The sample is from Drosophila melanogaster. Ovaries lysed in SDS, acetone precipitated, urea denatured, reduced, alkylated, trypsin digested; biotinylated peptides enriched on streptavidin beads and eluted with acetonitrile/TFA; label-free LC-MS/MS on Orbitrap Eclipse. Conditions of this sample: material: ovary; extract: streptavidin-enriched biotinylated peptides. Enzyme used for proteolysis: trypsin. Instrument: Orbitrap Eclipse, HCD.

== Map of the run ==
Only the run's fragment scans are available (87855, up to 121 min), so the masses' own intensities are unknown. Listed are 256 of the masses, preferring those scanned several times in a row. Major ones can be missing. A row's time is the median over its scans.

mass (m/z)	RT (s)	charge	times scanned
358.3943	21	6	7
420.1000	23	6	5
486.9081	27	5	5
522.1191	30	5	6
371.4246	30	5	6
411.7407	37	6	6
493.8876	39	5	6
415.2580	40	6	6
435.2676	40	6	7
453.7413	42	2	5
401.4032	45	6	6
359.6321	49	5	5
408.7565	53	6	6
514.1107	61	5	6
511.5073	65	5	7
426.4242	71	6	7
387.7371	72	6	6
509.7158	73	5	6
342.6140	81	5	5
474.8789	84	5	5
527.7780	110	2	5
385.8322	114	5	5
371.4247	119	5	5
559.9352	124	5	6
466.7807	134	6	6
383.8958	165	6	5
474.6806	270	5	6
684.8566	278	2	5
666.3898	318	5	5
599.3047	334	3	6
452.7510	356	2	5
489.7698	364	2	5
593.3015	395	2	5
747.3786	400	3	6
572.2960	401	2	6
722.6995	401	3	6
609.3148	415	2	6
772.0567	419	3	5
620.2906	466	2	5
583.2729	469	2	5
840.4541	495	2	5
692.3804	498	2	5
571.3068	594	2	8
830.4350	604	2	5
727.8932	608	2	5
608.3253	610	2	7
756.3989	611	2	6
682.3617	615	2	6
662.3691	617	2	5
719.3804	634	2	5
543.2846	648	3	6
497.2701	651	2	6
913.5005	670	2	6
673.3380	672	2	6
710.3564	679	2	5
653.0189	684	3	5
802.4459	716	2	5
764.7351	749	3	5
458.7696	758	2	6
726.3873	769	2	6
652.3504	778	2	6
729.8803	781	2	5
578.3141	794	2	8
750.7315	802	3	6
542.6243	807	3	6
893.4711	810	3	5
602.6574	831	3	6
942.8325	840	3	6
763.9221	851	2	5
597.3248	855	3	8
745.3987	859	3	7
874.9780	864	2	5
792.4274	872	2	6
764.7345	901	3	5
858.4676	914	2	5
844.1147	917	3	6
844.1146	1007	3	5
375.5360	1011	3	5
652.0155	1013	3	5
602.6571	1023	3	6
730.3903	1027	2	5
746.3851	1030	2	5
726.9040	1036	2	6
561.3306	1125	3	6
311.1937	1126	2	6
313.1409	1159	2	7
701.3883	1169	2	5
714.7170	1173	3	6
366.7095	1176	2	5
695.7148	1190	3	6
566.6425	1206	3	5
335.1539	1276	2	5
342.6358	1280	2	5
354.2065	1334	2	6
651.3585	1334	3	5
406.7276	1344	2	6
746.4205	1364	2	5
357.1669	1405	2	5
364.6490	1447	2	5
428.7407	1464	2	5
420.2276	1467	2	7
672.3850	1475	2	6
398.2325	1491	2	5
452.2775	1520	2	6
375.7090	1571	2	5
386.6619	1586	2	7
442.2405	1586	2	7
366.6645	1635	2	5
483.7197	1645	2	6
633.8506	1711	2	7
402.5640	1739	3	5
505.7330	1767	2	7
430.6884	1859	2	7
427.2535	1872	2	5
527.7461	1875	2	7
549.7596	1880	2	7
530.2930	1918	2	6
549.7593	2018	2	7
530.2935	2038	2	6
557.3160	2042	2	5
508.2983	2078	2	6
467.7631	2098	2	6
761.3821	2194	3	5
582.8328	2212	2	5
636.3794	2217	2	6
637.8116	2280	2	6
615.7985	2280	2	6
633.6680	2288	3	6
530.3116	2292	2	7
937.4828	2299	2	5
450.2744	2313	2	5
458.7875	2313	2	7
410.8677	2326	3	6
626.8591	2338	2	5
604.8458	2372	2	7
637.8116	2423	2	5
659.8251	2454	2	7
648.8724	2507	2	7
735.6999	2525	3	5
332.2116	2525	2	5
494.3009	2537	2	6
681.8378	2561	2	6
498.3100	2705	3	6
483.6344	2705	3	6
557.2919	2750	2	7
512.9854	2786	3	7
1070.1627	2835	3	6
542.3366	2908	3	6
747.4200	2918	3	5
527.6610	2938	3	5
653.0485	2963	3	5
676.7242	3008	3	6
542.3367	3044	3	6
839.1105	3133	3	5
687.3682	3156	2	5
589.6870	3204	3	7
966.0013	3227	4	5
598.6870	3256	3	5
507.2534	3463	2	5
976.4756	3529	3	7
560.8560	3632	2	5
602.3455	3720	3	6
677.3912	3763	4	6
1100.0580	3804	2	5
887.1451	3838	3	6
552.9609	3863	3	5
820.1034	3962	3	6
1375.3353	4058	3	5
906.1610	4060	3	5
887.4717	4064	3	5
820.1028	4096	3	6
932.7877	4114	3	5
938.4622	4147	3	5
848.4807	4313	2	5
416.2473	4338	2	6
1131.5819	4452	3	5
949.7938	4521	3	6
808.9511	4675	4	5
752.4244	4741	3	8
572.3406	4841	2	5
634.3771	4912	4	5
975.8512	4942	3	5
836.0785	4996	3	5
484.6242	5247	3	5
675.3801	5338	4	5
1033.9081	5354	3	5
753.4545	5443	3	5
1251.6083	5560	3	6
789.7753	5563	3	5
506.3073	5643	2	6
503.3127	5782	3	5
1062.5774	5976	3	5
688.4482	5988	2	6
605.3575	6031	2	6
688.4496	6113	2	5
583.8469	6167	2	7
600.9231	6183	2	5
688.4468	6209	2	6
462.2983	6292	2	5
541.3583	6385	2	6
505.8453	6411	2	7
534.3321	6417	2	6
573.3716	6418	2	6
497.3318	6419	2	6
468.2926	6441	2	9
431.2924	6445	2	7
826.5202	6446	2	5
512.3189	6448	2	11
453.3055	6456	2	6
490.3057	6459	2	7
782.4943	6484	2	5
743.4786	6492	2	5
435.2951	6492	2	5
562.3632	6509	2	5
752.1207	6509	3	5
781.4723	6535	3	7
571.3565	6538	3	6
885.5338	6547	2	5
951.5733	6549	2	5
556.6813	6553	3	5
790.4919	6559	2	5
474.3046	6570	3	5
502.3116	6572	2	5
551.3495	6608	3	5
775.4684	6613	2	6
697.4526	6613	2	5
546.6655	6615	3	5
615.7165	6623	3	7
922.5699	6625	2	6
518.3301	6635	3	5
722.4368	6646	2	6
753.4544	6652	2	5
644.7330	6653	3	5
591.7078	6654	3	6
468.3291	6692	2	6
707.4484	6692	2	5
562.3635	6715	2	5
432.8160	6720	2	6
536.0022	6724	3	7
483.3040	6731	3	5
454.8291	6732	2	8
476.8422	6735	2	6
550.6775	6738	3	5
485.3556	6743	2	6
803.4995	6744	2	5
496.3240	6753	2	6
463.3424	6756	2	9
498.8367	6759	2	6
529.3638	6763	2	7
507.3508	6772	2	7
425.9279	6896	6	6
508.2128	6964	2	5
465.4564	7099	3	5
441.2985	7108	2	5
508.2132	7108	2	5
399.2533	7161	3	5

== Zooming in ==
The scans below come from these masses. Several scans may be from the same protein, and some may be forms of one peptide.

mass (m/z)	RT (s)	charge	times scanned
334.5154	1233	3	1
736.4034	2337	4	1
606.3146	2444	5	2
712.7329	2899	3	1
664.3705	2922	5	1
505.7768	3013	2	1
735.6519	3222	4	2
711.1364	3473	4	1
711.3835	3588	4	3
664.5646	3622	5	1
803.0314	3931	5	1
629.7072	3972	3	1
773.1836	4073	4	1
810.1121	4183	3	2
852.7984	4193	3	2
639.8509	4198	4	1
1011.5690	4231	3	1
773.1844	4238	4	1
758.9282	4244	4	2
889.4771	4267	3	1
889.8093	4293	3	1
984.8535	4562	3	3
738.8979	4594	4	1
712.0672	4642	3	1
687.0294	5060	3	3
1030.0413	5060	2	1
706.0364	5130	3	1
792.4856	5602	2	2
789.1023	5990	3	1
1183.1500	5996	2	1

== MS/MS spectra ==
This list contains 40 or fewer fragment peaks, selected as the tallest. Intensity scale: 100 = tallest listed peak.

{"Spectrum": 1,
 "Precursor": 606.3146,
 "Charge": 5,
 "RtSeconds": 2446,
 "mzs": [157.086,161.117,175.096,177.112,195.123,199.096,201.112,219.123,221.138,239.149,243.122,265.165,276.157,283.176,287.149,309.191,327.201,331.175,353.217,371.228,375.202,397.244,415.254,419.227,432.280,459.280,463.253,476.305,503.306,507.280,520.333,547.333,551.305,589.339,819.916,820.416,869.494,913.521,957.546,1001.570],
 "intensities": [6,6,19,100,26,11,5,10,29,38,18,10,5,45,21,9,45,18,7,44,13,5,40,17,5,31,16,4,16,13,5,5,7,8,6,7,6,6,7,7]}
Peptide: unassigned

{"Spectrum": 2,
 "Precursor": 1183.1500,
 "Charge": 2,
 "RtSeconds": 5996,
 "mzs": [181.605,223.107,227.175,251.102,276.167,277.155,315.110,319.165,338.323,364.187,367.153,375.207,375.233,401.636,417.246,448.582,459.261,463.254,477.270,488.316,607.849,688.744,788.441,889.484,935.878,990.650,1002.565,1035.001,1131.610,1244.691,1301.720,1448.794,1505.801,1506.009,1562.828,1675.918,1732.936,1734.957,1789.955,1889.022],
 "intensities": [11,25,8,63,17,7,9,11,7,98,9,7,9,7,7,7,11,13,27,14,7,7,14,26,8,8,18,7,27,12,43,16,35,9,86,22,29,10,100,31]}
Peptide: SYILVGGLGGFGLELTNWLVTR (prob. 99%)
Source protein: Fatty acid synthase (FASN1, B7Z001)
Interpreted peaks:
| m/z | ion |
|---|---|
| 223.107 | a2 |
| 227.175 | internal IL |
| 251.102 | b2 |
| 276.167 | y2 |
| 277.155 | internal YI |
| 364.187 | b3 |
| 375.233 | y3 |
| 459.261 | b4-H2O |
| 477.270 | b4 |
| 488.316 | y4 |
| 788.441 | y6 |
| 889.484 | y7 |
| 1002.565 | y8 |
| 1131.610 | y9 |
| 1244.691 | y10 |
| 1301.720 | y11 |
| 1448.794 | y12 |
| 1505.801 | y13 |
| 1562.828 | y14 |
| 1675.918 | y15 |
| 1732.936 | y16 |
| 1789.955 | y17 |
| 1889.022 | y18 |

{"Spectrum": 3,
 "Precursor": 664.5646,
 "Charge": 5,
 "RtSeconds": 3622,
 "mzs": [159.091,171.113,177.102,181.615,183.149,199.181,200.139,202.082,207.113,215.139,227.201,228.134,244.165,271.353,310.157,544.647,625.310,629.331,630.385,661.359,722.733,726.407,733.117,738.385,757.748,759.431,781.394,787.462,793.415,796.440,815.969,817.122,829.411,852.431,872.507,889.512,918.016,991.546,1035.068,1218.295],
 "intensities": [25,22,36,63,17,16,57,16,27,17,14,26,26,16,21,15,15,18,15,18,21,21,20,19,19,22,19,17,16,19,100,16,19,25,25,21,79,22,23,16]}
Peptide: NLPWNGGIIGLNSFGFGGANAHVILKSNPKPK via the M+1 peak (prob. 90%)
Source protein: Fatty acid synthase (FASN1, B7Z001)
Interpreted peaks:
| m/z | ion |
|---|---|
| 159.091 | Imm-W |
| 171.113 | internal GI |
| 200.139 | a2 |
| 202.082 | internal NS |
| 228.134 | b2 |
| 244.165 | y2 |
| 625.310 | b5 |
| 661.359 | y19^3 |
| 787.462 | y15^2 |
| 815.969 | y16^2 |
| 852.431 | b8 |
| 889.512 | y17^2 |
| 918.016 | y18^2 |
| 991.546 | y19^2 |
| 1035.068 | y20^2 |

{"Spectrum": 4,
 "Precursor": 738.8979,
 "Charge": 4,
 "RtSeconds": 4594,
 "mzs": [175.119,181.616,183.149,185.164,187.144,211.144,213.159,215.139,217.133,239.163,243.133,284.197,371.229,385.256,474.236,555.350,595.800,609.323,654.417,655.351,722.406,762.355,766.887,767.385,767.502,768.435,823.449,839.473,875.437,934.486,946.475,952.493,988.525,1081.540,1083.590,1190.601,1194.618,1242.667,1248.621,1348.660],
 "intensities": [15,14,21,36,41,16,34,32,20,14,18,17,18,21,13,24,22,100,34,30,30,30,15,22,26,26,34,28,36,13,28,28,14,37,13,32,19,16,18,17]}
Peptide: TLENSIASIRENGFLILEETLPTYTK (prob. 90%)
Source protein: Fatty acid synthase (FASN1, B7Z001)
Interpreted peaks:
| m/z | ion |
|---|---|
| 187.144 | a2 |
| 215.139 | b2 |
| 609.323 | y5 |
| 722.406 | y6 |
| 766.887 | b14^2 |
| 767.385 | b14^2 iso1 |
| 823.449 | y7 |
| 934.486 | y16^2 |
| 952.493 | y8 |
| 1081.540 | y9 |
| 1194.618 | y10 |

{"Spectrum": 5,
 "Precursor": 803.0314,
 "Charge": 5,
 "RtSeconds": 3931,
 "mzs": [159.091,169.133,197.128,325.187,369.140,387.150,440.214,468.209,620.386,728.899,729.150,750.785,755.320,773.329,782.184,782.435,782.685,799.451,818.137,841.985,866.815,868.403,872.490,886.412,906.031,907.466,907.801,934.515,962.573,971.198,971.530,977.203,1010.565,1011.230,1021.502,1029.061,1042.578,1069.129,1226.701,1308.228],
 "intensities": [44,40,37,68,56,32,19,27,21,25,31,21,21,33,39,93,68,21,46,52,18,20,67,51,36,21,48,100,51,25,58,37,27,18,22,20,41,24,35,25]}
Peptide: EEQVETGLPVQWYSDINVIKSAGVELRGLKANLAQR (prob. 90%)
Source protein: Fatty acid synthase (FASN1, B7Z001)
Interpreted peaks:
| m/z | ion |
|---|---|
| 159.091 | Imm-W |
| 169.133 | internal PV-CO |
| 197.128 | internal PV |
| 325.187 | internal PVQ |
| 369.140 | b3-H2O |
| 387.150 | b3 |
| 468.209 | b4-H2O |
| 620.386 | y11^2 |
| 750.785 | y21^3 |
| 755.320 | b7-H2O |
| 773.329 | b7 |
| 818.137 | y23^3 |
| 841.985 | y16^2 |
| 868.403 | b8-H2O |
| 872.490 | y24^3 |
| 886.412 | b8 |
| 906.031 | y17^2 |
| 934.515 | y25^3 |
| 962.573 | y18^2 |
| 977.203 | y26^3 |
| 1042.578 | y28^3 |
| 1069.129 | y20^2 |
| 1226.701 | y23^2 |
| 1308.228 | y24^2 |

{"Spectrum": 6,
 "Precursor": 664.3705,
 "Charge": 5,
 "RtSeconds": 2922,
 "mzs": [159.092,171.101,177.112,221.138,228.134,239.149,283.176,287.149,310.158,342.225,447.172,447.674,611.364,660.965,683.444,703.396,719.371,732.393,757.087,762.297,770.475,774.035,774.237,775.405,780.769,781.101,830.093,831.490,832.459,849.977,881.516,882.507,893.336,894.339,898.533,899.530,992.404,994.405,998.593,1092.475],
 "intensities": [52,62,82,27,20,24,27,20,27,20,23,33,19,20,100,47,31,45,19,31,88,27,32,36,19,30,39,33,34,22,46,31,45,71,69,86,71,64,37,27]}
Peptide: HLKLETQQATLQVEHAYVNALVKGDLASLK (prob. 60%)
Source protein: Fatty acid synthase (FASN1, B7Z001), if the peptide is right
Interpreted peaks:
| m/z | ion |
|---|---|
| 660.965 | precursor-NH3^5 |
| 703.396 | y7 |
| 757.087 | y21^3 |
| 780.769 | y22^3 |
| 781.101 | y22^3 iso1 |
| 831.490 | y8 |
| 832.459 | b7-H2O |
| 849.977 | y16^2 |

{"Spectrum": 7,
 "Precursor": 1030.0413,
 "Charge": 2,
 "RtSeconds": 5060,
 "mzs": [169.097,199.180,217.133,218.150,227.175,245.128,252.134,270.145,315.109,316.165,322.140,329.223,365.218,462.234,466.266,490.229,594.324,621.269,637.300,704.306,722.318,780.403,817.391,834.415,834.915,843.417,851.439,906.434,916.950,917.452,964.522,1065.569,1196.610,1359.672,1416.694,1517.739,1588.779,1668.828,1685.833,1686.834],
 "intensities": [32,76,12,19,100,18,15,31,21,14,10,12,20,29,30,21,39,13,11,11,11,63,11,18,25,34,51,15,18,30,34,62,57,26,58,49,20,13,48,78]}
Peptide: ILFPATGYMTLAWQTFAK (prob. 99%)
Source protein: Fatty acid synthase (FASN1, B7Z001)
Interpreted peaks:
| m/z | ion |
|---|---|
| 169.097 | internal PA |
| 199.180 | a2 |
| 217.133 | internal FP-CO |
| 218.150 | y2 |
| 227.175 | b2 |
| 245.128 | internal FP |
| 252.134 | internal PAT-H2O |
| 270.145 | internal PAT |
| 316.165 | internal FPA |
| 322.140 | internal TGY |
| 365.218 | y3 |
| 466.266 | y4 |
| 490.229 | internal PATGY |
| 594.324 | y5 |
| 621.269 | internal PATGYM |
| 780.403 | y6 |
| 834.415 | y7-NH3 |
| 843.417 | y15^2 |
| 851.439 | y7 |
| 916.950 | y16^2 |
| 917.452 | y16^2 iso1 |
| 964.522 | y8 |
| 1065.569 | y9 |
| 1196.610 | y10 |
| 1359.672 | y11 |
| 1416.694 | y12 |
| 1517.739 | y13 |
| 1588.779 | y14 |
| 1685.833 | y15 |
| 1686.834 | y15 iso1 |

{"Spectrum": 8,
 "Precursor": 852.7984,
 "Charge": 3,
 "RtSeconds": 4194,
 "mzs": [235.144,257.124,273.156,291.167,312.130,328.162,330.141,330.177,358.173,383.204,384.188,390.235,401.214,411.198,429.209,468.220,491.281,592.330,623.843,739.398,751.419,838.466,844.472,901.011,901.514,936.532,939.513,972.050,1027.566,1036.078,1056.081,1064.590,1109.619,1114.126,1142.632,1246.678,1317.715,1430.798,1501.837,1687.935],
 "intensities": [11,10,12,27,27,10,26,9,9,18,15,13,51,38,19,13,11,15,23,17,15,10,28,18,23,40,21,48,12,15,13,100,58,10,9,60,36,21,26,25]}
Peptide: AGSGGVGQAAISVALAHGLTVFTTVGSK (prob. 99%)
Source protein: Fatty acid synthase (FASN1, B7Z001)
Interpreted peaks:
| m/z | ion |
|---|---|
| 257.124 | internal GQA |
| 273.156 | y3-H2O |
| 291.167 | y3 |
| 312.130 | b5-H2O |
| 328.162 | internal GQAA |
| 330.141 | b5 |
| 390.235 | y4 |
| 401.214 | a6 |
| 411.198 | b6-H2O |
| 429.209 | b6 |
| 468.220 | b7-H2O |
| 491.281 | y5 |
| 592.330 | y6 |
| 623.843 | y12^2 |
| 739.398 | y7 |
| 751.419 | y15^2 |
| 838.466 | y8 |
| 844.472 | y17^2 |
| 901.011 | y18^2 |
| 901.514 | y18^2 iso1 |
| 936.532 | y19^2 |
| 939.513 | y9 |
| 972.050 | y20^2 |
| 1027.566 | y21-NH3^2 |
| 1036.078 | y21^2 |
| 1056.081 | y22-NH3^2 |
| 1064.590 | y22^2 |
| 1109.619 | y11 |
| 1114.126 | y23^2 |
| 1142.632 | y24^2 |
| 1246.678 | y12 |
| 1317.715 | y13 |
| 1430.798 | y14 |
| 1501.837 | y15 |
| 1687.935 | y17 |

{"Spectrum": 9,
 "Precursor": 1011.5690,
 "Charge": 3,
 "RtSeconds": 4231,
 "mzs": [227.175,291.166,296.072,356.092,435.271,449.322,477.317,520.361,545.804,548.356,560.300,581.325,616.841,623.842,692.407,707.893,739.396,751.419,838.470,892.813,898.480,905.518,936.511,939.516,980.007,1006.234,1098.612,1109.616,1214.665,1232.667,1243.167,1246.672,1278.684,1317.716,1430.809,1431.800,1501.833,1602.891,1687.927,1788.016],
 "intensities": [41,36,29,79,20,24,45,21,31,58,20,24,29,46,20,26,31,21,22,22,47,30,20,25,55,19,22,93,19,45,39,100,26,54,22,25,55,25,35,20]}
Against scan 8, the neutral mass is about 476.31 Da heavier. The peaks in common include that scan's y11, y12, y12^2, y13, y14, y15, y15^2 and y17. Moved by the same mass: scan 8's b6 to 905.518 (b10 here).
Peptide: ILIHAGSGGVGQAAISVALAHGLTVFTTVGSK (prob. 99%)
Source protein: Fatty acid synthase (FASN1, B7Z001)
Interpreted peaks:
| m/z | ion |
|---|---|
| 227.175 | b2 |
| 291.166 | y3 |
| 435.271 | internal LIHA |
| 449.322 | a4 |
| 477.317 | b4 |
| 520.361 | a5 |
| 545.804 | b12^2 |
| 548.356 | b5 |
| 581.325 | b13^2 |
| 616.841 | b14^2 |
| 623.842 | y12^2 |
| 692.407 | b7 |
| 707.893 | b16-H2O^2 |
| 739.396 | y7 |
| 751.419 | y15^2 |
| 838.470 | y8 |
| 898.480 | y29^3 |
| 905.518 | b10 |
| 939.516 | y9 |
| 1109.616 | y11 |
| 1214.665 | y26^2 |
| 1232.667 | b14 |
| 1243.167 | y27^2 |
| 1246.672 | y12 |
| 1278.684 | y28^2 |
| 1317.716 | y13 |
| 1430.809 | y14 |
| 1501.833 | y15 |
| 1602.891 | b18 |
| 1687.927 | y17 |

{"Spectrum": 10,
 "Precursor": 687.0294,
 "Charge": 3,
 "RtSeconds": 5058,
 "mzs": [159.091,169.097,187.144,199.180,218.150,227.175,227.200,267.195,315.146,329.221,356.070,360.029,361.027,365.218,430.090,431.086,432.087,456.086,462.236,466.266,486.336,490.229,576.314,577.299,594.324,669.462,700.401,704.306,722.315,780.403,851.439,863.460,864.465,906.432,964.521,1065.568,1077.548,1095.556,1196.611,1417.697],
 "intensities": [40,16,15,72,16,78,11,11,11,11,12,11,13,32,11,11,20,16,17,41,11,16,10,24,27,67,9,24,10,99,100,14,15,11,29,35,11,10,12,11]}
The same neutral mass as scan 7, at another charge and at about the same time. The peaks in common include scan 7's y3, y4, y5, y6, y7, y8, y9 and y10.
Peptide: ILFPATGYMTLAWQTFAK (prob. 99%)
Source protein: Fatty acid synthase (FASN1, B7Z001)
Interpreted peaks:
| m/z | ion |
|---|---|
| 159.091 | Imm-W |
| 169.097 | internal PA |
| 199.180 | a2 |
| 218.150 | y2 |
| 227.175 | b2 |
| 315.146 | internal WQ |
| 365.218 | y3 |
| 466.266 | y4 |
| 490.229 | internal PATGY |
| 576.314 | y5-H2O |
| 577.299 | y5-NH3 |
| 594.324 | y5 |
| 700.401 | b7 |
| 780.403 | y6 |
| 851.439 | y7 |
| 863.460 | b8 |
| 864.465 | b8 iso1 |
| 964.521 | y8 |
| 1065.568 | y9 |
| 1077.548 | b10-H2O |
| 1095.556 | b10 |
| 1196.611 | y10 |

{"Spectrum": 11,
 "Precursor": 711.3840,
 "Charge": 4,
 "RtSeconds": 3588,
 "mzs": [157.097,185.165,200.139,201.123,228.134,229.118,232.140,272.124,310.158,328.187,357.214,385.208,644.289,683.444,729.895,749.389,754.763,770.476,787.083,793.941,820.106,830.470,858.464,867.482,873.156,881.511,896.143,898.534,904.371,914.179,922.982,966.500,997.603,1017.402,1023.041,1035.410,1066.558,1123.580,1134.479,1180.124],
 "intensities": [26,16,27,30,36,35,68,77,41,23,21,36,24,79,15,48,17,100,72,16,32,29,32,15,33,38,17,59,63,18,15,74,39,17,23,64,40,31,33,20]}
Peptide: GVDLVLNSLSEEKLQASIRC(cam)LGLN(deam)GR (prob. 95%)
Source protein: Fatty acid synthase (FASN1, B7Z001)
Interpreted peaks:
| m/z | ion |
|---|---|
| 157.097 | b2 |
| 200.139 | internal LN-CO |
| 201.123 | internal SL |
| 228.134 | internal LN |
| 229.118 | internal DL |
| 232.140 | y2 |
| 272.124 | b3 |
| 328.187 | internal VDL |
| 357.214 | a4 |
| 385.208 | b4 |
| 729.895 | y13^2 |
| 749.389 | y20^3 |
| 787.083 | y21^3 |
| 793.941 | y14^2 |
| 820.106 | y22^3 |
| 858.464 | y15^2 |
| 896.143 | y24^3 |
| 922.982 | y16^2 |
| 966.500 | y17^2 |
| 1023.041 | y18^2 |
| 1066.558 | y19^2 |
| 1123.580 | y20^2 |
| 1180.124 | y21^2 |

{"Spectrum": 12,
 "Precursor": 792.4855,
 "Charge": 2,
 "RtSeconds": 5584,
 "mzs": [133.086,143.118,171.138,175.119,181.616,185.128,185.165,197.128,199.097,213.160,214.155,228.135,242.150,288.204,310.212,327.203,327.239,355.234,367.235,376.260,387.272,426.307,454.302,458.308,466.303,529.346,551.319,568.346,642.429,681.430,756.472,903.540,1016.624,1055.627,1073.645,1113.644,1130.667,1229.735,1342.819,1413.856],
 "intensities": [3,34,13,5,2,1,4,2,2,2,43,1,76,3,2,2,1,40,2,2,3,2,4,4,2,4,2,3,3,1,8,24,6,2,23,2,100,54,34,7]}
Peptide: (cam)-LALVGGIFNLAAVLR (prob. 85%)
Source protein: Fatty acid synthase (FASN1, B7Z001)
Interpreted peaks:
| m/z | ion |
|---|---|
| 143.118 | a1 |
| 175.119 | y1 |
| 185.128 | internal AL |
| 185.165 | internal LV-CO |
| 213.160 | internal LV |
| 214.155 | a2 |
| 228.135 | internal NL |
| 242.150 | b2 |
| 288.204 | y2 |
| 327.203 | internal LVGG |
| 327.239 | a3 |
| 355.234 | b3 |
| 387.272 | y3 |
| 426.307 | a4 |
| 454.302 | b4 |
| 458.308 | y4 |
| 529.346 | y5 |
| 568.346 | b6 |
| 642.429 | y6 |
| 681.430 | b7 |
| 756.472 | y7 |
| 903.540 | y8 |
| 1016.624 | y9 |
| 1055.627 | b10 |
| 1073.645 | y10 |
| 1113.644 | y11-NH3 |
| 1130.667 | y11 |
| 1229.735 | y12 |
| 1342.819 | y13 |
| 1413.856 | y14 |

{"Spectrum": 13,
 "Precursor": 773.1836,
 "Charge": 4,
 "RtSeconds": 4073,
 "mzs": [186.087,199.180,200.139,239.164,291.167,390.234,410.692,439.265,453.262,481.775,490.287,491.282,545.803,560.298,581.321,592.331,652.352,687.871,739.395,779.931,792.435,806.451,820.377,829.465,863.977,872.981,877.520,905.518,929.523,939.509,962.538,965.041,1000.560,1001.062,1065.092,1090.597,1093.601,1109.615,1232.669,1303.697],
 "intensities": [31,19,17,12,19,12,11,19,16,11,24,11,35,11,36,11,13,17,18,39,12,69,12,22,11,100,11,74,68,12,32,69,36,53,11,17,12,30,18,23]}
Relative to scan 9, this peptide measures about 57.02 Da heavier. Recurring here: scan 9's b10, b12^2, b13^2, b14, y3, y7, y9 and y11. Moved by the same mass, divided by the ion's charge: scan 9's y12 to 1303.697, y12^2 to 652.352, y15^2 to 779.931.
Peptide: ILIHAGSGGVGQAAISVALAH(cam)GLTVFTTVGSK (prob. 75%)
Source protein: Fatty acid synthase (FASN1, B7Z001), if the peptide is right
Interpreted peaks:
| m/z | ion |
|---|---|
| 186.087 | internal GQ |
| 199.180 | a2 |
| 239.164 | b4^2 |
| 291.167 | y3 |
| 390.234 | y4 |
| 453.262 | b10^2 |
| 481.775 | b11^2 |
| 491.282 | y5 |
| 545.803 | b12^2 |
| 581.321 | b13^2 |
| 592.331 | y6 |
| 652.352 | y12^2 |
| 687.871 | y13^2 |
| 739.395 | y7 |
| 779.931 | y15^2 |
| 806.451 | b9 |
| 829.465 | y16^2 |
| 863.977 | y17-H2O^2 |
| 872.981 | y17^2 |
| 877.520 | a10 |
| 905.518 | b10 |
| 929.523 | y18^2 |
| 939.509 | y9 |
| 962.538 | b11 |
| 965.041 | y19^2 |
| 1000.560 | y20^2 |
| 1001.062 | y20^2 iso1 |
| 1090.597 | b12 |
| 1109.615 | y11 |
| 1232.669 | b14 |
| 1303.697 | y12 |

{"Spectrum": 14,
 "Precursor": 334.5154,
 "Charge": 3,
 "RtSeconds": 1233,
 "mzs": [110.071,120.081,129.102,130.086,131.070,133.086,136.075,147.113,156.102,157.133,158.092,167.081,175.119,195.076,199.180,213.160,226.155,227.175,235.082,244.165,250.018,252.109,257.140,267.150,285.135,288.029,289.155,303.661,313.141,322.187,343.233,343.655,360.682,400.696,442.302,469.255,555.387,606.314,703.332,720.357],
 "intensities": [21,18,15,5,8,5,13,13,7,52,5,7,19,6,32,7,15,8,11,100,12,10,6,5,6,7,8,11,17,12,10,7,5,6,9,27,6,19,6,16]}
Peptide: AIPNHFFR (prob. 99%)
Source protein: Fatty acid synthase (FASN1, B7Z001)
Interpreted peaks:
| m/z | ion |
|---|---|
| 110.071 | Imm-H |
| 120.081 | Imm-F |
| 157.133 | a2 |
| 158.092 | y1-NH3 |
| 175.119 | y1 |
| 303.661 | y4^2 |
| 322.187 | y2 |
| 360.682 | y5^2 |
| 400.696 | y6-NH3^2 |
| 469.255 | y3 |
| 606.314 | y4 |
| 703.332 | y5-NH3 |
| 720.357 | y5 |

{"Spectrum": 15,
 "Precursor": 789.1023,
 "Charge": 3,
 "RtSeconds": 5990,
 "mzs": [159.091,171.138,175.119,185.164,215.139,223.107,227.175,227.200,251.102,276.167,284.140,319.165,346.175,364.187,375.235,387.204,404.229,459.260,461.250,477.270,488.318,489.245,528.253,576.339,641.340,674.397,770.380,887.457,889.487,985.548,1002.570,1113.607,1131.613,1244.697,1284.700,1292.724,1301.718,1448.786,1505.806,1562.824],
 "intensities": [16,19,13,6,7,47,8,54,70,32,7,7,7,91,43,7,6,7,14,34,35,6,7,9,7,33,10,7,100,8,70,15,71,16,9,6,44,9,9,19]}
Same neutral mass as scan 2, in a different charge state and at about the same time. The peaks in common include that scan's y7, y8, y9, y10, y11, y12, y13 and y14.
Peptide: SYILVGGLGGFGLELTNWLVTR (prob. 99%)
Source protein: Fatty acid synthase (FASN1, B7Z001)
Interpreted peaks:
| m/z | ion |
|---|---|
| 159.091 | Imm-W |
| 175.119 | y1 |
| 215.139 | internal LT |
| 223.107 | a2 |
| 227.175 | internal IL |
| 251.102 | b2 |
| 276.167 | y2 |
| 346.175 | b3-H2O |
| 364.187 | b3 |
| 375.235 | y3 |
| 459.260 | b4-H2O |
| 477.270 | b4 |
| 488.318 | y4 |
| 576.339 | b5 |
| 674.397 | y5 |
| 889.487 | y7 |
| 985.548 | y8-NH3 |
| 1002.570 | y8 |
| 1113.607 | y9-H2O |
| 1131.613 | y9 |
| 1244.697 | y10 |
| 1284.700 | y11-NH3 |
| 1301.718 | y11 |
| 1448.786 | y12 |
| 1505.806 | y13 |
| 1562.824 | y14 |

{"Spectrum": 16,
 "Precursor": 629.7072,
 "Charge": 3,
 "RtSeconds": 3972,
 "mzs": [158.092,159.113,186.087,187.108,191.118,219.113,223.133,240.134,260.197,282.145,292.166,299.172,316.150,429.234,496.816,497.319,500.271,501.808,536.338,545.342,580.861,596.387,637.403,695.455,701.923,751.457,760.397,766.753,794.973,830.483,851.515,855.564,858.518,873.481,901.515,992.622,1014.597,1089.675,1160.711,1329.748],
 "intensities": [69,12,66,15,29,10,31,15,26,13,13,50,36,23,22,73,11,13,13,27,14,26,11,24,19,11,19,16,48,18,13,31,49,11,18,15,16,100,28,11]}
Peptide: NAISVEIAPHGLLQAILK (prob. 99%)
Source protein: Fatty acid synthase (FASN1, B7Z001)
Interpreted peaks:
| m/z | ion |
|---|---|
| 158.092 | a2 |
| 159.113 | internal SV-CO |
| 186.087 | b2 |
| 187.108 | internal SV |
| 260.197 | y2 |
| 282.145 | b3-NH3 |
| 299.172 | b3 |
| 316.150 | internal SVE |
| 429.234 | internal ISVE |
| 496.816 | y9^2 |
| 545.342 | y10^2 |
| 580.861 | y11^2 |
| 637.403 | y12^2 |
| 701.923 | y13^2 |
| 751.457 | y14^2 |
| 794.973 | y15^2 |
| 851.515 | y16^2 |
| 855.564 | y8 |
| 992.622 | y9 |
| 1089.675 | y10 |
| 1160.711 | y11 |
Another precursor seems to contribute: FAC(cam)FERTVELLYKYVVPKPR, 4+, precursor 629.59. Ions: b2 219.113, y4 497.319, y5 596.387, y6 695.455, y7 858.518

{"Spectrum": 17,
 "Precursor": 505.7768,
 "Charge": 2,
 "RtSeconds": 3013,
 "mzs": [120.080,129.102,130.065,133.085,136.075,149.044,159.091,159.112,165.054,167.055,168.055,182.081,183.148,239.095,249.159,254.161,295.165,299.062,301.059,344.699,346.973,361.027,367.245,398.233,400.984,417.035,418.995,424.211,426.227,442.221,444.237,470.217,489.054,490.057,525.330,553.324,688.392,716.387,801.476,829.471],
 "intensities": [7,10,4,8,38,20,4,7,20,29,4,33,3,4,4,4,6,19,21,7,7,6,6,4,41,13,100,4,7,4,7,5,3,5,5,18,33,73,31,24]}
Peptide: RPIWYIY (prob. 95%)
Source protein: Fatty acid synthase (FASN1, B7Z001)
Interpreted peaks:
| m/z | ion |
|---|---|
| 136.075 | Imm-Y |
| 159.091 | Imm-W |
| 182.081 | y1 |
| 254.161 | b2 |
| 295.165 | y2 |
| 367.245 | b3 |
| 525.330 | a4 |
| 553.324 | b4 |
| 688.392 | a5 |
| 716.387 | b5 |
| 801.476 | a6 |
| 829.471 | b6 |

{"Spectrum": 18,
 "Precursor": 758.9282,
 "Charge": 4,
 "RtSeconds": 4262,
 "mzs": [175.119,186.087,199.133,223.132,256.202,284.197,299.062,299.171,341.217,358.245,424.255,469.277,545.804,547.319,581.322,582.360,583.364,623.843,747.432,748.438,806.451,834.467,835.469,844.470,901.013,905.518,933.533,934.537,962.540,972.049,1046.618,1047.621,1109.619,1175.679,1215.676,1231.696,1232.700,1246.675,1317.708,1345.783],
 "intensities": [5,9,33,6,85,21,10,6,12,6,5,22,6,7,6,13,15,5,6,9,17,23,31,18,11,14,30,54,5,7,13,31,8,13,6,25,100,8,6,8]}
Same neutral mass as scan 9, at another charge. Shared peaks include that scan's b10, b12^2, b13^2, y11, y12, y12^2 and y13.
Peptide: ILIHAGSGGVGQAAISVALAHGLTVFTTVGSK (prob. 90%)
Source protein: Fatty acid synthase (FASN1, B7Z001)
Interpreted peaks:
| m/z | ion |
|---|---|
| 284.197 | internal VAL |
| 545.804 | b12^2 |
| 581.322 | b13^2 |
| 623.843 | y12^2 |
| 806.451 | b9 |
| 835.469 | y17-H2O^2 |
| 844.470 | y17^2 |
| 901.013 | y18^2 |
| 905.518 | b10 |
| 962.540 | b11 |
| 972.049 | y20^2 |
| 1109.619 | y11 |
| 1246.675 | y12 |
| 1317.708 | y13 |

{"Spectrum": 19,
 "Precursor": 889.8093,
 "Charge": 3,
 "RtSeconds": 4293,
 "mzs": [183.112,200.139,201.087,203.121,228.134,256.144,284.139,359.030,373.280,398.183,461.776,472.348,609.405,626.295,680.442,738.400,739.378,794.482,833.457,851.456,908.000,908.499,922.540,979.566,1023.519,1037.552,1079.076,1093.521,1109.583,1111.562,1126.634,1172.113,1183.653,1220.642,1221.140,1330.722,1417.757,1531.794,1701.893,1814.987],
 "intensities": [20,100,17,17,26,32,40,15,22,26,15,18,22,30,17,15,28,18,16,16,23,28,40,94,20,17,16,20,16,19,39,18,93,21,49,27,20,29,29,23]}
Peptide: NLPWN(deam)GGIIGLNSFGFGGANAHVILK (prob. 98%)
Source protein: Fatty acid synthase (FASN1, B7Z001)
Interpreted peaks:
| m/z | ion |
|---|---|
| 200.139 | a2 |
| 228.134 | b2 |
| 256.144 | internal PW-CO |
| 284.139 | internal PW |
| 373.280 | y3 |
| 461.776 | y9^2 |
| 472.348 | y4 |
| 609.405 | y5 |
| 626.295 | b5 |
| 680.442 | y6 |
| 794.482 | y7 |
| 851.456 | y17^2 |
| 908.000 | y18^2 |
| 908.499 | y18^2 iso1 |
| 922.540 | y9 |
| 979.566 | y10 |
| 1023.519 | b10 |
| 1079.076 | y22^2 |
| 1126.634 | y11 |
| 1172.113 | y23^2 |
| 1183.653 | y12 |
| 1220.642 | y24^2 |
| 1221.140 | y24^2 iso1 |
| 1330.722 | y13 |
| 1417.757 | y14 |
| 1531.794 | y15 |
| 1701.893 | y17 |
| 1814.987 | y18 |

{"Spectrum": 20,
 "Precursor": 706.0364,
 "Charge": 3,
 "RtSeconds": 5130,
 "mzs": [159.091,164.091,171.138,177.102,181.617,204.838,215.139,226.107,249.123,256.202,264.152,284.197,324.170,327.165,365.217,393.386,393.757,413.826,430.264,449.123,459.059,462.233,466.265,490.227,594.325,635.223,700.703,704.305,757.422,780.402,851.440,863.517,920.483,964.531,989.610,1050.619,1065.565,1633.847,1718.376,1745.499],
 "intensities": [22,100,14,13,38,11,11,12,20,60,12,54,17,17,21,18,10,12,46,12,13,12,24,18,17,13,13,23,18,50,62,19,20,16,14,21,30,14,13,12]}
Compared with scan 7, the neutral mass is about 57.02 Da heavier. Shared peaks include that scan's y3, y4, y5, y6, y7, y8 and y9. Shifted by that mass: that scan's b2 to 284.197.
Peptide: (cam)-ILFPATGYMTLAWQTFAK (prob. 70%)
Source protein: Fatty acid synthase (FASN1, B7Z001), if the peptide is right
Interpreted peaks:
| m/z | ion |
|---|---|
| 159.091 | Imm-W |
| 215.139 | internal TL |
| 249.123 | internal TF |
| 256.202 | a2 |
| 284.197 | b2 |
| 327.165 | internal PATG |
| 365.217 | y3 |
| 466.265 | y4 |
| 490.227 | internal PATGY |
| 594.325 | y5 |
| 757.422 | b7 |
| 780.402 | y6 |
| 851.440 | y7 |
| 920.483 | b8 |
| 964.531 | y8 |
| 1065.565 | y9 |

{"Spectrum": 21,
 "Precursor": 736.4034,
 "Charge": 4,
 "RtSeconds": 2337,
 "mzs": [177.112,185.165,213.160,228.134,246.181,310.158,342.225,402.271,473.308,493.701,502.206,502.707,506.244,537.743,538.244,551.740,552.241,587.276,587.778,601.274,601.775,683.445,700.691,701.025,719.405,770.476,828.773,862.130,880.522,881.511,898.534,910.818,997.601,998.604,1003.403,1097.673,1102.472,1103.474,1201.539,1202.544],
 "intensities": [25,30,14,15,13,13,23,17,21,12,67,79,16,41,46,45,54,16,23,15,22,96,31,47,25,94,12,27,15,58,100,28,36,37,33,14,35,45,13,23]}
Peptide: LVFVQDAKAEKFSLTSTLYRQQLEK (prob. 60%)
Source protein: Fatty acid synthase (FASN1, B7Z001), if the peptide is right
Interpreted peaks:
| m/z | ion |
|---|---|
| 185.165 | a2 |
| 213.160 | b2 |
| 828.773 | y21^3 |
| 910.818 | y23^3 |

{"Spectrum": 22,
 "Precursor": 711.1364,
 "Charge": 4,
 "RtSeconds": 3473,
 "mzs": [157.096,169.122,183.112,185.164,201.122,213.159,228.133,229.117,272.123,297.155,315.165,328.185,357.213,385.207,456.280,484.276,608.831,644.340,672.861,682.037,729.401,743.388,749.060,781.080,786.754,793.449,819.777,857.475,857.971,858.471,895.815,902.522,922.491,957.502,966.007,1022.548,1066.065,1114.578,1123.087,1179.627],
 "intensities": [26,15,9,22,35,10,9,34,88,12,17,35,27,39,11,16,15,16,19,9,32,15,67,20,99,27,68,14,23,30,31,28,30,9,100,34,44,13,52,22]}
Against scan 11, the neutral mass is about 0.99 Da lighter. The peaks in common include scan 11's b2, b3 and b4. Shifted by that mass, divided by the ion's charge: that scan's y13^2 to 729.401, y14^2 to 793.449, y15^2 to 857.971, y16^2 to 922.491, y17^2 to 966.007.
Peptide: GVDLVLNSLSEEKLQASIRC(cam)LGLNGR (prob. 99%)
Source protein: Fatty acid synthase (FASN1, B7Z001)
Interpreted peaks:
| m/z | ion |
|---|---|
| 157.096 | b2 |
| 183.112 | internal SL-H2O |
| 185.164 | internal LV-CO |
| 201.122 | internal SL |
| 213.159 | internal LV |
| 228.133 | internal LN |
| 229.117 | internal DL |
| 272.123 | b3 |
| 297.155 | internal LNS-H2O |
| 315.165 | internal LNS |
| 328.185 | internal VDL |
| 357.213 | a4 |
| 385.207 | b4 |
| 456.280 | a5 |
| 484.276 | b5 |
| 608.831 | y11^2 |
| 644.340 | y17^3 |
| 672.861 | y12^2 |
| 682.037 | y18^3 |
| 729.401 | y13^2 |
| 749.060 | y20^3 |
| 786.754 | y21^3 |
| 793.449 | y14^2 |
| 819.777 | y22^3 |
| 857.475 | y23^3 |
| 857.971 | y15^2 |
| 858.471 | y15^2 iso1 |
| 895.815 | y24^3 |
| 922.491 | y16^2 |
| 957.502 | y17-NH3^2 |
| 966.007 | y17^2 |
| 1022.548 | y18^2 |
| 1066.065 | y19^2 |
| 1114.578 | y20-NH3^2 |
| 1123.087 | y20^2 |
| 1179.627 | y21^2 |

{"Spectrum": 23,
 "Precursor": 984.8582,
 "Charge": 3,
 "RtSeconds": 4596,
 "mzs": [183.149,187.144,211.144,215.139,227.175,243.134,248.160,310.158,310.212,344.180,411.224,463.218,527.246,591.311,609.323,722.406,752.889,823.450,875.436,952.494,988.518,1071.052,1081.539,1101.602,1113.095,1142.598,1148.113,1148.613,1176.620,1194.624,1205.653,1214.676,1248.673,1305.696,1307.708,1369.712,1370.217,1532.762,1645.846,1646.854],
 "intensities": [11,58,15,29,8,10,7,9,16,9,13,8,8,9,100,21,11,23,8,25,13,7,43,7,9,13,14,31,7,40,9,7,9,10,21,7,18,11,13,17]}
Same neutral mass as scan 4, at another charge and at about the same time. Shared peaks include scan 4's b2, y5, y6, y7, y8, y9 and y10.
Peptide: TLENSIASIRENGFLILEETLPTYTK (prob. 99%)
Source protein: Fatty acid synthase (FASN1, B7Z001)
Interpreted peaks:
| m/z | ion |
|---|---|
| 183.149 | internal LP-CO |
| 187.144 | a2 |
| 211.144 | internal LP |
| 215.139 | b2 |
| 227.175 | internal LI |
| 243.134 | internal LE |
| 248.160 | y2 |
| 344.180 | b3 |
| 411.224 | y3 |
| 463.218 | internal PTYT |
| 527.246 | b5-H2O |
| 591.311 | y5-H2O |
| 609.323 | y5 |
| 722.406 | y6 |
| 823.450 | y7 |
| 952.494 | y8 |
| 1081.539 | y9 |
| 1148.113 | y20^2 |
| 1148.613 | y20^2 iso1 |
| 1176.620 | y10-H2O |
| 1194.624 | y10 |
| 1307.708 | y11 |
| 1369.712 | y24^2 |
| 1370.217 | y24^2 iso1 |
| 1532.762 | b14 |
| 1645.846 | b15 |
| 1646.854 | b15 iso1 |

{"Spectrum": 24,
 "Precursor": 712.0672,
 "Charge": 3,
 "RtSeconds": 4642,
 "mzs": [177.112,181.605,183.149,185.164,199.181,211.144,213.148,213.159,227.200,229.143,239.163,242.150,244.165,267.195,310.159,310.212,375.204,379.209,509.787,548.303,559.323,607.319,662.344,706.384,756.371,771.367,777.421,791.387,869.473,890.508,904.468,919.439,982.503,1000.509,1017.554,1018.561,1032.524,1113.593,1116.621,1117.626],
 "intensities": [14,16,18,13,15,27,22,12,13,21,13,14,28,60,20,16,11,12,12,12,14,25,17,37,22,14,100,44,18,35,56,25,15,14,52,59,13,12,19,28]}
Peptide: LH(cam)ALDVAIQVIIENSSGAVK (prob. 45%); alternatively (cam)-LHALDVAIQVIIENSSGAVK (prob. 25%)
Source protein: Fatty acid synthase (FASN1, B7Z001), if the peptide is right
Interpreted peaks for the leading candidate:
| m/z | ion |
|---|---|
| 185.164 | internal VI-CO |
| 213.159 | internal VI |
| 242.150 | internal IQ |
| 379.209 | b3 |
| 509.787 | b9^2 |
| 548.303 | y6 |
| 559.323 | b10^2 |
| 607.319 | b5 |
| 662.344 | y7 |
| 706.384 | b6 |
| 777.421 | b7 |
| 791.387 | y8 |
| 890.508 | b8 |
| 904.468 | y9 |
| 1017.554 | y10 |
| 1018.561 | b9 |
| 1116.621 | y11 |
| 1117.626 | b10 |

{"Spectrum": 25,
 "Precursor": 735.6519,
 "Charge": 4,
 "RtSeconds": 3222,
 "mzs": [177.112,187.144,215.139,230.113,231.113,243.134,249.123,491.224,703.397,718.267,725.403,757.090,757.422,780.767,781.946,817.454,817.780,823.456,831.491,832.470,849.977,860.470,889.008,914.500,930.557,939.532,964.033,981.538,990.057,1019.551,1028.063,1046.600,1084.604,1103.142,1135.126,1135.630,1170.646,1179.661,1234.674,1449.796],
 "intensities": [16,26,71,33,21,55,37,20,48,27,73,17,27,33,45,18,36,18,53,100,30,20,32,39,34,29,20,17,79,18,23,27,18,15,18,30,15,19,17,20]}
Peptide: LETQQATLQVEHAYVNALVKGDLASLK (prob. 90%)
Source protein: Fatty acid synthase (FASN1, B7Z001)
Interpreted peaks:
| m/z | ion |
|---|---|
| 215.139 | a2 |
| 230.113 | internal TQ |
| 243.134 | b2 |
| 703.397 | y7 |
| 757.090 | y21^3 |
| 757.422 | y21^3 iso1 |
| 780.767 | y22^3 |
| 823.456 | y23^3 |
| 831.491 | y8 |
| 849.977 | y16^2 |
| 914.500 | y17^2 |
| 930.557 | y9 |
| 964.033 | y18^2 |
| 1019.551 | y19-NH3^2 |
| 1028.063 | y19^2 |
| 1084.604 | y20^2 |
| 1135.126 | y21^2 |
| 1135.630 | y21^2 iso1 |
| 1170.646 | y22^2 |
| 1234.674 | y23^2 |

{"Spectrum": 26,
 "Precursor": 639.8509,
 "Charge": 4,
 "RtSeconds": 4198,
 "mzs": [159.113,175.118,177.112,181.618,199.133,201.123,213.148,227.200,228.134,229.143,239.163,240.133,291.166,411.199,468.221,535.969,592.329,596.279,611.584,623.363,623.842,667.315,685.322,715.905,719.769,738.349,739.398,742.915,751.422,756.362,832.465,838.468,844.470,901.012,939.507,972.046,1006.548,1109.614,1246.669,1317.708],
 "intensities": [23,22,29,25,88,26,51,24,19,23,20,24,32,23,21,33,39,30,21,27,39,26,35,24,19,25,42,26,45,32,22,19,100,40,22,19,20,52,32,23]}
The same neutral mass as scan 8, at another charge and at about the same time. Recurring here: scan 8's y11, y12, y12^2, y13, y15^2, y17^2, y18^2 and y20^2.
Peptide: AGSGGVGQAAISVALAHGLTVFTTVGSK (prob. 99%)
Source protein: Fatty acid synthase (FASN1, B7Z001)
Interpreted peaks:
| m/z | ion |
|---|---|
| 201.123 | internal IS |
| 291.166 | y3 |
| 411.199 | b6-H2O |
| 468.221 | b7-H2O |
| 592.329 | y6 |
| 596.279 | b8-H2O |
| 623.842 | y12^2 |
| 667.315 | b9-H2O |
| 685.322 | b9 |
| 715.905 | y14^2 |
| 738.349 | b10-H2O |
| 739.398 | y7 |
| 742.915 | y15-NH3^2 |
| 751.422 | y15^2 |
| 756.362 | b10 |
| 838.468 | y8 |
| 844.470 | y17^2 |
| 901.012 | y18^2 |
| 939.507 | y9 |
| 972.046 | y20^2 |
| 1109.614 | y11 |
| 1246.669 | y12 |
| 1317.708 | y13 |

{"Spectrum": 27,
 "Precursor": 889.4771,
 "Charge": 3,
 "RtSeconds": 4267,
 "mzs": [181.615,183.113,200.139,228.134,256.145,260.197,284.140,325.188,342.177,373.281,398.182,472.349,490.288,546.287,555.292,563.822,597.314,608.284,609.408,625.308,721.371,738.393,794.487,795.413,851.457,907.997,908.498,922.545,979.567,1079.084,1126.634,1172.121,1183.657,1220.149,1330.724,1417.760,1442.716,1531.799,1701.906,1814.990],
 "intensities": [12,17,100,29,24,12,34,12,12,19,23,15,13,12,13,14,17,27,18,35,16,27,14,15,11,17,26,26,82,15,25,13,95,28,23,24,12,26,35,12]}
Against scan 19, this peptide measures about 1.00 Da lighter. Recurring here: that scan's y12, y13, y14, y15, y17, y17^2, y18 and y18^2. Moved by the same mass, divided by the ion's charge: scan 19's b5 to 625.308, y24^2 to 1220.149.
Peptide: NLPWNGGIIGLNSFGFGGANAHVILK (prob. 99%)
Source protein: Fatty acid synthase (FASN1, B7Z001)
Interpreted peaks:
| m/z | ion |
|---|---|
| 200.139 | a2 |
| 228.134 | b2 |
| 256.145 | internal PW-CO |
| 260.197 | y2 |
| 284.140 | internal PW |
| 325.188 | b3 |
| 342.177 | internal NGGI |
| 373.281 | y3 |
| 398.182 | internal PWN |
| 472.349 | y4 |
| 490.288 | y10^2 |
| 563.822 | y11^2 |
| 597.314 | a5 |
| 608.284 | b5-NH3 |
| 609.408 | y5 |
| 625.308 | b5 |
| 794.487 | y7 |
| 851.457 | y17^2 |
| 907.997 | y18^2 |
| 908.498 | y18^2 iso1 |
| 922.545 | y9 |
| 979.567 | y10 |
| 1126.634 | y11 |
| 1183.657 | y12 |
| 1220.149 | y24^2 |
| 1330.724 | y13 |
| 1417.760 | y14 |
| 1531.799 | y15 |
| 1701.906 | y17 |
| 1814.990 | y18 |

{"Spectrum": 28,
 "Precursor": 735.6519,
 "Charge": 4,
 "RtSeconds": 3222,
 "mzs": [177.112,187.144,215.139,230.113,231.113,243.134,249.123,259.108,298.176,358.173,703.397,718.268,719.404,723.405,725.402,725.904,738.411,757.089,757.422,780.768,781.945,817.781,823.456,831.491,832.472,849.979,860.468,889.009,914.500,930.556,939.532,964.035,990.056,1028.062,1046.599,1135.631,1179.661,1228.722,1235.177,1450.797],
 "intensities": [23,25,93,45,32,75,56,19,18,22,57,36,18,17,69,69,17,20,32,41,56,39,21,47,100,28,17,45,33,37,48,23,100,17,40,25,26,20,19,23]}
The same precursor as scan 25 and at about the same time. Shared peaks include that scan's y9, y16^2, y17^2, y18^2, y19^2, y21^3, y22^3 and y23^3.
Peptide: LETQQATLQVEHAYVNALVKGDLASLK (prob. 99%)
Source protein: Fatty acid synthase (FASN1, B7Z001)
Interpreted peaks:
| m/z | ion |
|---|---|
| 215.139 | a2 |
| 243.134 | b2 |
| 358.173 | internal TQQ |
| 703.397 | y7 |
| 723.405 | y20^3 |
| 757.089 | y21^3 |
| 757.422 | y21^3 iso1 |
| 780.768 | y22^3 |
| 823.456 | y23^3 |
| 831.491 | y8 |
| 849.979 | y16^2 |
| 914.500 | y17^2 |
| 930.556 | y9 |
| 964.035 | y18^2 |
| 1028.062 | y19^2 |
| 1228.722 | y12 |

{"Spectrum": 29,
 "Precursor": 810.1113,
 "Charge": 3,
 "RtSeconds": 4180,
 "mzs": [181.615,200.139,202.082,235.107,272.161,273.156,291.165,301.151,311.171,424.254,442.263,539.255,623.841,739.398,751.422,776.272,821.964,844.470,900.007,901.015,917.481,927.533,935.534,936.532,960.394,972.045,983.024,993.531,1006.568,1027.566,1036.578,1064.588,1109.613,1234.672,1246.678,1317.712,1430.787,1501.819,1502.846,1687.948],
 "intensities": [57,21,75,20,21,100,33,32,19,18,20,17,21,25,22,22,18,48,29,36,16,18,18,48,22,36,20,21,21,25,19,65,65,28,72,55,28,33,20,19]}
Against scan 8, this peptide measures about 128.06 Da lighter. The peaks in common include that scan's y15, y15^2, y17, y17^2, y18^2, y19^2, y20^2 and y22^2. Moved by the same mass: scan 8's b5 to 202.082 (b3 here), b6 to 301.151 (b4 here).
Peptide: SGGVGQAAISVALAHGLTVFTTVGSK (prob. 99%)
Source protein: Fatty acid synthase (FASN1, B7Z001)
Interpreted peaks:
| m/z | ion |
|---|---|
| 202.082 | b3 |
| 272.161 | internal AIS |
| 273.156 | y3-H2O |
| 291.165 | y3 |
| 301.151 | b4 |
| 539.255 | b7-H2O |
| 623.841 | y12^2 |
| 739.398 | y7 |
| 751.422 | y15^2 |
| 844.470 | y17^2 |
| 901.015 | y18^2 |
| 927.533 | y19-H2O^2 |
| 936.532 | y19^2 |
| 972.045 | y20^2 |
| 1027.566 | y21-NH3^2 |
| 1064.588 | y22^2 |
| 1109.613 | y11 |
| 1246.678 | y12 |
| 1317.712 | y13 |
| 1430.787 | y14 |
| 1501.819 | y15 |
| 1687.948 | y17 |

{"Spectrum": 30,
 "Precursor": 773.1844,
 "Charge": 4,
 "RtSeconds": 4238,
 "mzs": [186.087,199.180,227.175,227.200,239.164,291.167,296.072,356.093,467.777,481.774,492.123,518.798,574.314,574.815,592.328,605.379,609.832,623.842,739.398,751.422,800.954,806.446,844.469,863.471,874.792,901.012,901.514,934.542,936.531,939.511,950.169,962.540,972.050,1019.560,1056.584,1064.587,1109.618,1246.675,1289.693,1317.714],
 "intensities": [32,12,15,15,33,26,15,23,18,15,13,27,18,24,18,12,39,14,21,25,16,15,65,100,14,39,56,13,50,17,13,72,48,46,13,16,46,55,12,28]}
Peptide: no confident match

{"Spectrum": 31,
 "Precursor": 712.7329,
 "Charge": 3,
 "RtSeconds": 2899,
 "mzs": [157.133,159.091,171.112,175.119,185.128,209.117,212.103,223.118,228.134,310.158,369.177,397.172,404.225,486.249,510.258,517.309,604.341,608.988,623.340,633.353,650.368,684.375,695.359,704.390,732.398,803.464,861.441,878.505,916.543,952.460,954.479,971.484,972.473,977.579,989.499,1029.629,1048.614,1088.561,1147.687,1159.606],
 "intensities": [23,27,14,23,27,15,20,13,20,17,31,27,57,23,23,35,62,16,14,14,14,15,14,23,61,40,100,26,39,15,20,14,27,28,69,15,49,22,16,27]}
Peptide: ALLTKFGFVAVQEQSLGATR (prob. 99%)
Source protein: Fatty acid synthase (FASN1, B7Z001)
Interpreted peaks:
| m/z | ion |
|---|---|
| 157.133 | a2 |
| 171.112 | internal VA |
| 175.119 | y1 |
| 185.128 | b2 |
| 228.134 | internal VQ |
| 404.225 | y4 |
| 486.249 | y9-H2O^2 |
| 517.309 | y5 |
| 604.341 | y6 |
| 732.398 | y7 |
| 861.441 | y8 |
| 878.505 | b8 |
| 971.484 | y9-H2O |
| 972.473 | y9-NH3 |
| 977.579 | b9 |
| 989.499 | y9 |
| 1048.614 | b10 |
| 1088.561 | y10 |
| 1147.687 | b11 |
| 1159.606 | y11 |

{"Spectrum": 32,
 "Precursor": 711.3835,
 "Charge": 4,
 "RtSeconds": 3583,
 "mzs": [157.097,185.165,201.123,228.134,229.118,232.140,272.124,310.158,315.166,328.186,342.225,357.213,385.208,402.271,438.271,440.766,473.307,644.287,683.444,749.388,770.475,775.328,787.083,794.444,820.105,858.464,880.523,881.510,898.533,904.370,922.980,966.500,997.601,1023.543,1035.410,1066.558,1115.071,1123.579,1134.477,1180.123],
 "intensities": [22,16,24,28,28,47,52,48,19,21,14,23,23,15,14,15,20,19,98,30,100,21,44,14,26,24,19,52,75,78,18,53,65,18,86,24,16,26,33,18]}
The same precursor as scan 11 and at about the same time. The peaks in common include that scan's y16^2, y17^2, y19^2, y20^2, y20^3, y21^2, y21^3 and y22^3.
Peptide: GVDLVLNSLSEEKLQASIRC(cam)LGLN(deam)GR (prob. 85%)
Source protein: Fatty acid synthase (FASN1, B7Z001)
Interpreted peaks:
| m/z | ion |
|---|---|
| 157.097 | b2 |
| 232.140 | y2 |
| 272.124 | b3 |
| 315.166 | internal LNS |
| 328.186 | internal VDL |
| 357.213 | a4 |
| 385.208 | b4 |
| 749.388 | y20^3 |
| 787.083 | y21^3 |
| 820.105 | y22^3 |
| 858.464 | y15^2 |
| 922.980 | y16^2 |
| 966.500 | y17^2 |
| 1066.558 | y19^2 |
| 1115.071 | y20-NH3^2 |
| 1123.579 | y20^2 |
| 1180.123 | y21^2 |

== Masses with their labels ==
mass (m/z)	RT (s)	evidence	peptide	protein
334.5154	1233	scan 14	AIPNHFFR	FASN1
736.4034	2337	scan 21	LVFVQDAKAEKFSLTSTLYRQQLEK (uncertain)	FASN1, if the peptide is right
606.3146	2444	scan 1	unknown	-
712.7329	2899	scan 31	ALLTKFGFVAVQEQSLGATR	FASN1
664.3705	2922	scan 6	HLKLETQQATLQVEHAYVNALVKGDLASLK (uncertain)	FASN1, if the peptide is right
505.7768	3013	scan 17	RPIWYIY	FASN1
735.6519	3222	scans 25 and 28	LETQQATLQVEHAYVNALVKGDLASLK	FASN1
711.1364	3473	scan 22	GVDLVLNSLSEEKLQASIRC(cam)LGLNGR	FASN1
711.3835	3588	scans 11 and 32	GVDLVLNSLSEEKLQASIRC(cam)LGLN(deam)GR	FASN1
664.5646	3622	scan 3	NLPWNGGIIGLNSFGFGGANAHVILKSNPKPK via the M+1 peak	FASN1
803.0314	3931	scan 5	EEQVETGLPVQWYSDINVIKSAGVELRGLKANLAQR	FASN1
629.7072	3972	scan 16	NAISVEIAPHGLLQAILK	FASN1
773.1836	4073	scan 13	ILIHAGSGGVGQAAISVALAH(cam)GLTVFTTVGSK (uncertain)	FASN1, if the peptide is right
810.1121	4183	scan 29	SGGVGQAAISVALAHGLTVFTTVGSK	FASN1
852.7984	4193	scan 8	AGSGGVGQAAISVALAHGLTVFTTVGSK	FASN1
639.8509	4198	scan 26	AGSGGVGQAAISVALAHGLTVFTTVGSK	FASN1
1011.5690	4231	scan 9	ILIHAGSGGVGQAAISVALAHGLTVFTTVGSK	FASN1
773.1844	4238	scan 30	unknown	-
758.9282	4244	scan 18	ILIHAGSGGVGQAAISVALAHGLTVFTTVGSK	FASN1
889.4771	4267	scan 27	NLPWNGGIIGLNSFGFGGANAHVILK	FASN1
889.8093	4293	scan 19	NLPWN(deam)GGIIGLNSFGFGGANAHVILK	FASN1
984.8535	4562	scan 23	TLENSIASIRENGFLILEETLPTYTK	FASN1
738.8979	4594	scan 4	TLENSIASIRENGFLILEETLPTYTK	FASN1
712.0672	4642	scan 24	LH(cam)ALDVAIQVIIENSSGAVK (only a guess)	FASN1, if the peptide is right
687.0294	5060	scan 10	ILFPATGYMTLAWQTFAK	FASN1
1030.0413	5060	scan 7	ILFPATGYMTLAWQTFAK	FASN1
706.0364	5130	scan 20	(cam)-ILFPATGYMTLAWQTFAK (uncertain)	FASN1, if the peptide is right
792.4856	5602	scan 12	(cam)-LALVGGIFNLAAVLR	FASN1
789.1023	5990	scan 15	SYILVGGLGGFGLELTNWLVTR	FASN1
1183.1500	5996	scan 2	SYILVGGLGGFGLELTNWLVTR	FASN1

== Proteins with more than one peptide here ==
- Scans 2, 3, 4, 5, 7, 8, 9, 10, 11, 12, 14, 15, 16, 17, 18, 19, 22, 23, 25, 26, 27, 28, 29, 31 and 32: 16 peptides of Fatty acid synthase (FASN1, B7Z001). These scans cover residues 520-551, 600-607, 630-636, 895-912, 1019-1036, 1205-1240, 1379-1404, 1408-1427, 1547-1573, 1700-1731, 1769-1794, 1915-1936 and 1991-2005 of its 2540 residues. Scans 6, 13, 20, 21 and 24 may belong here too.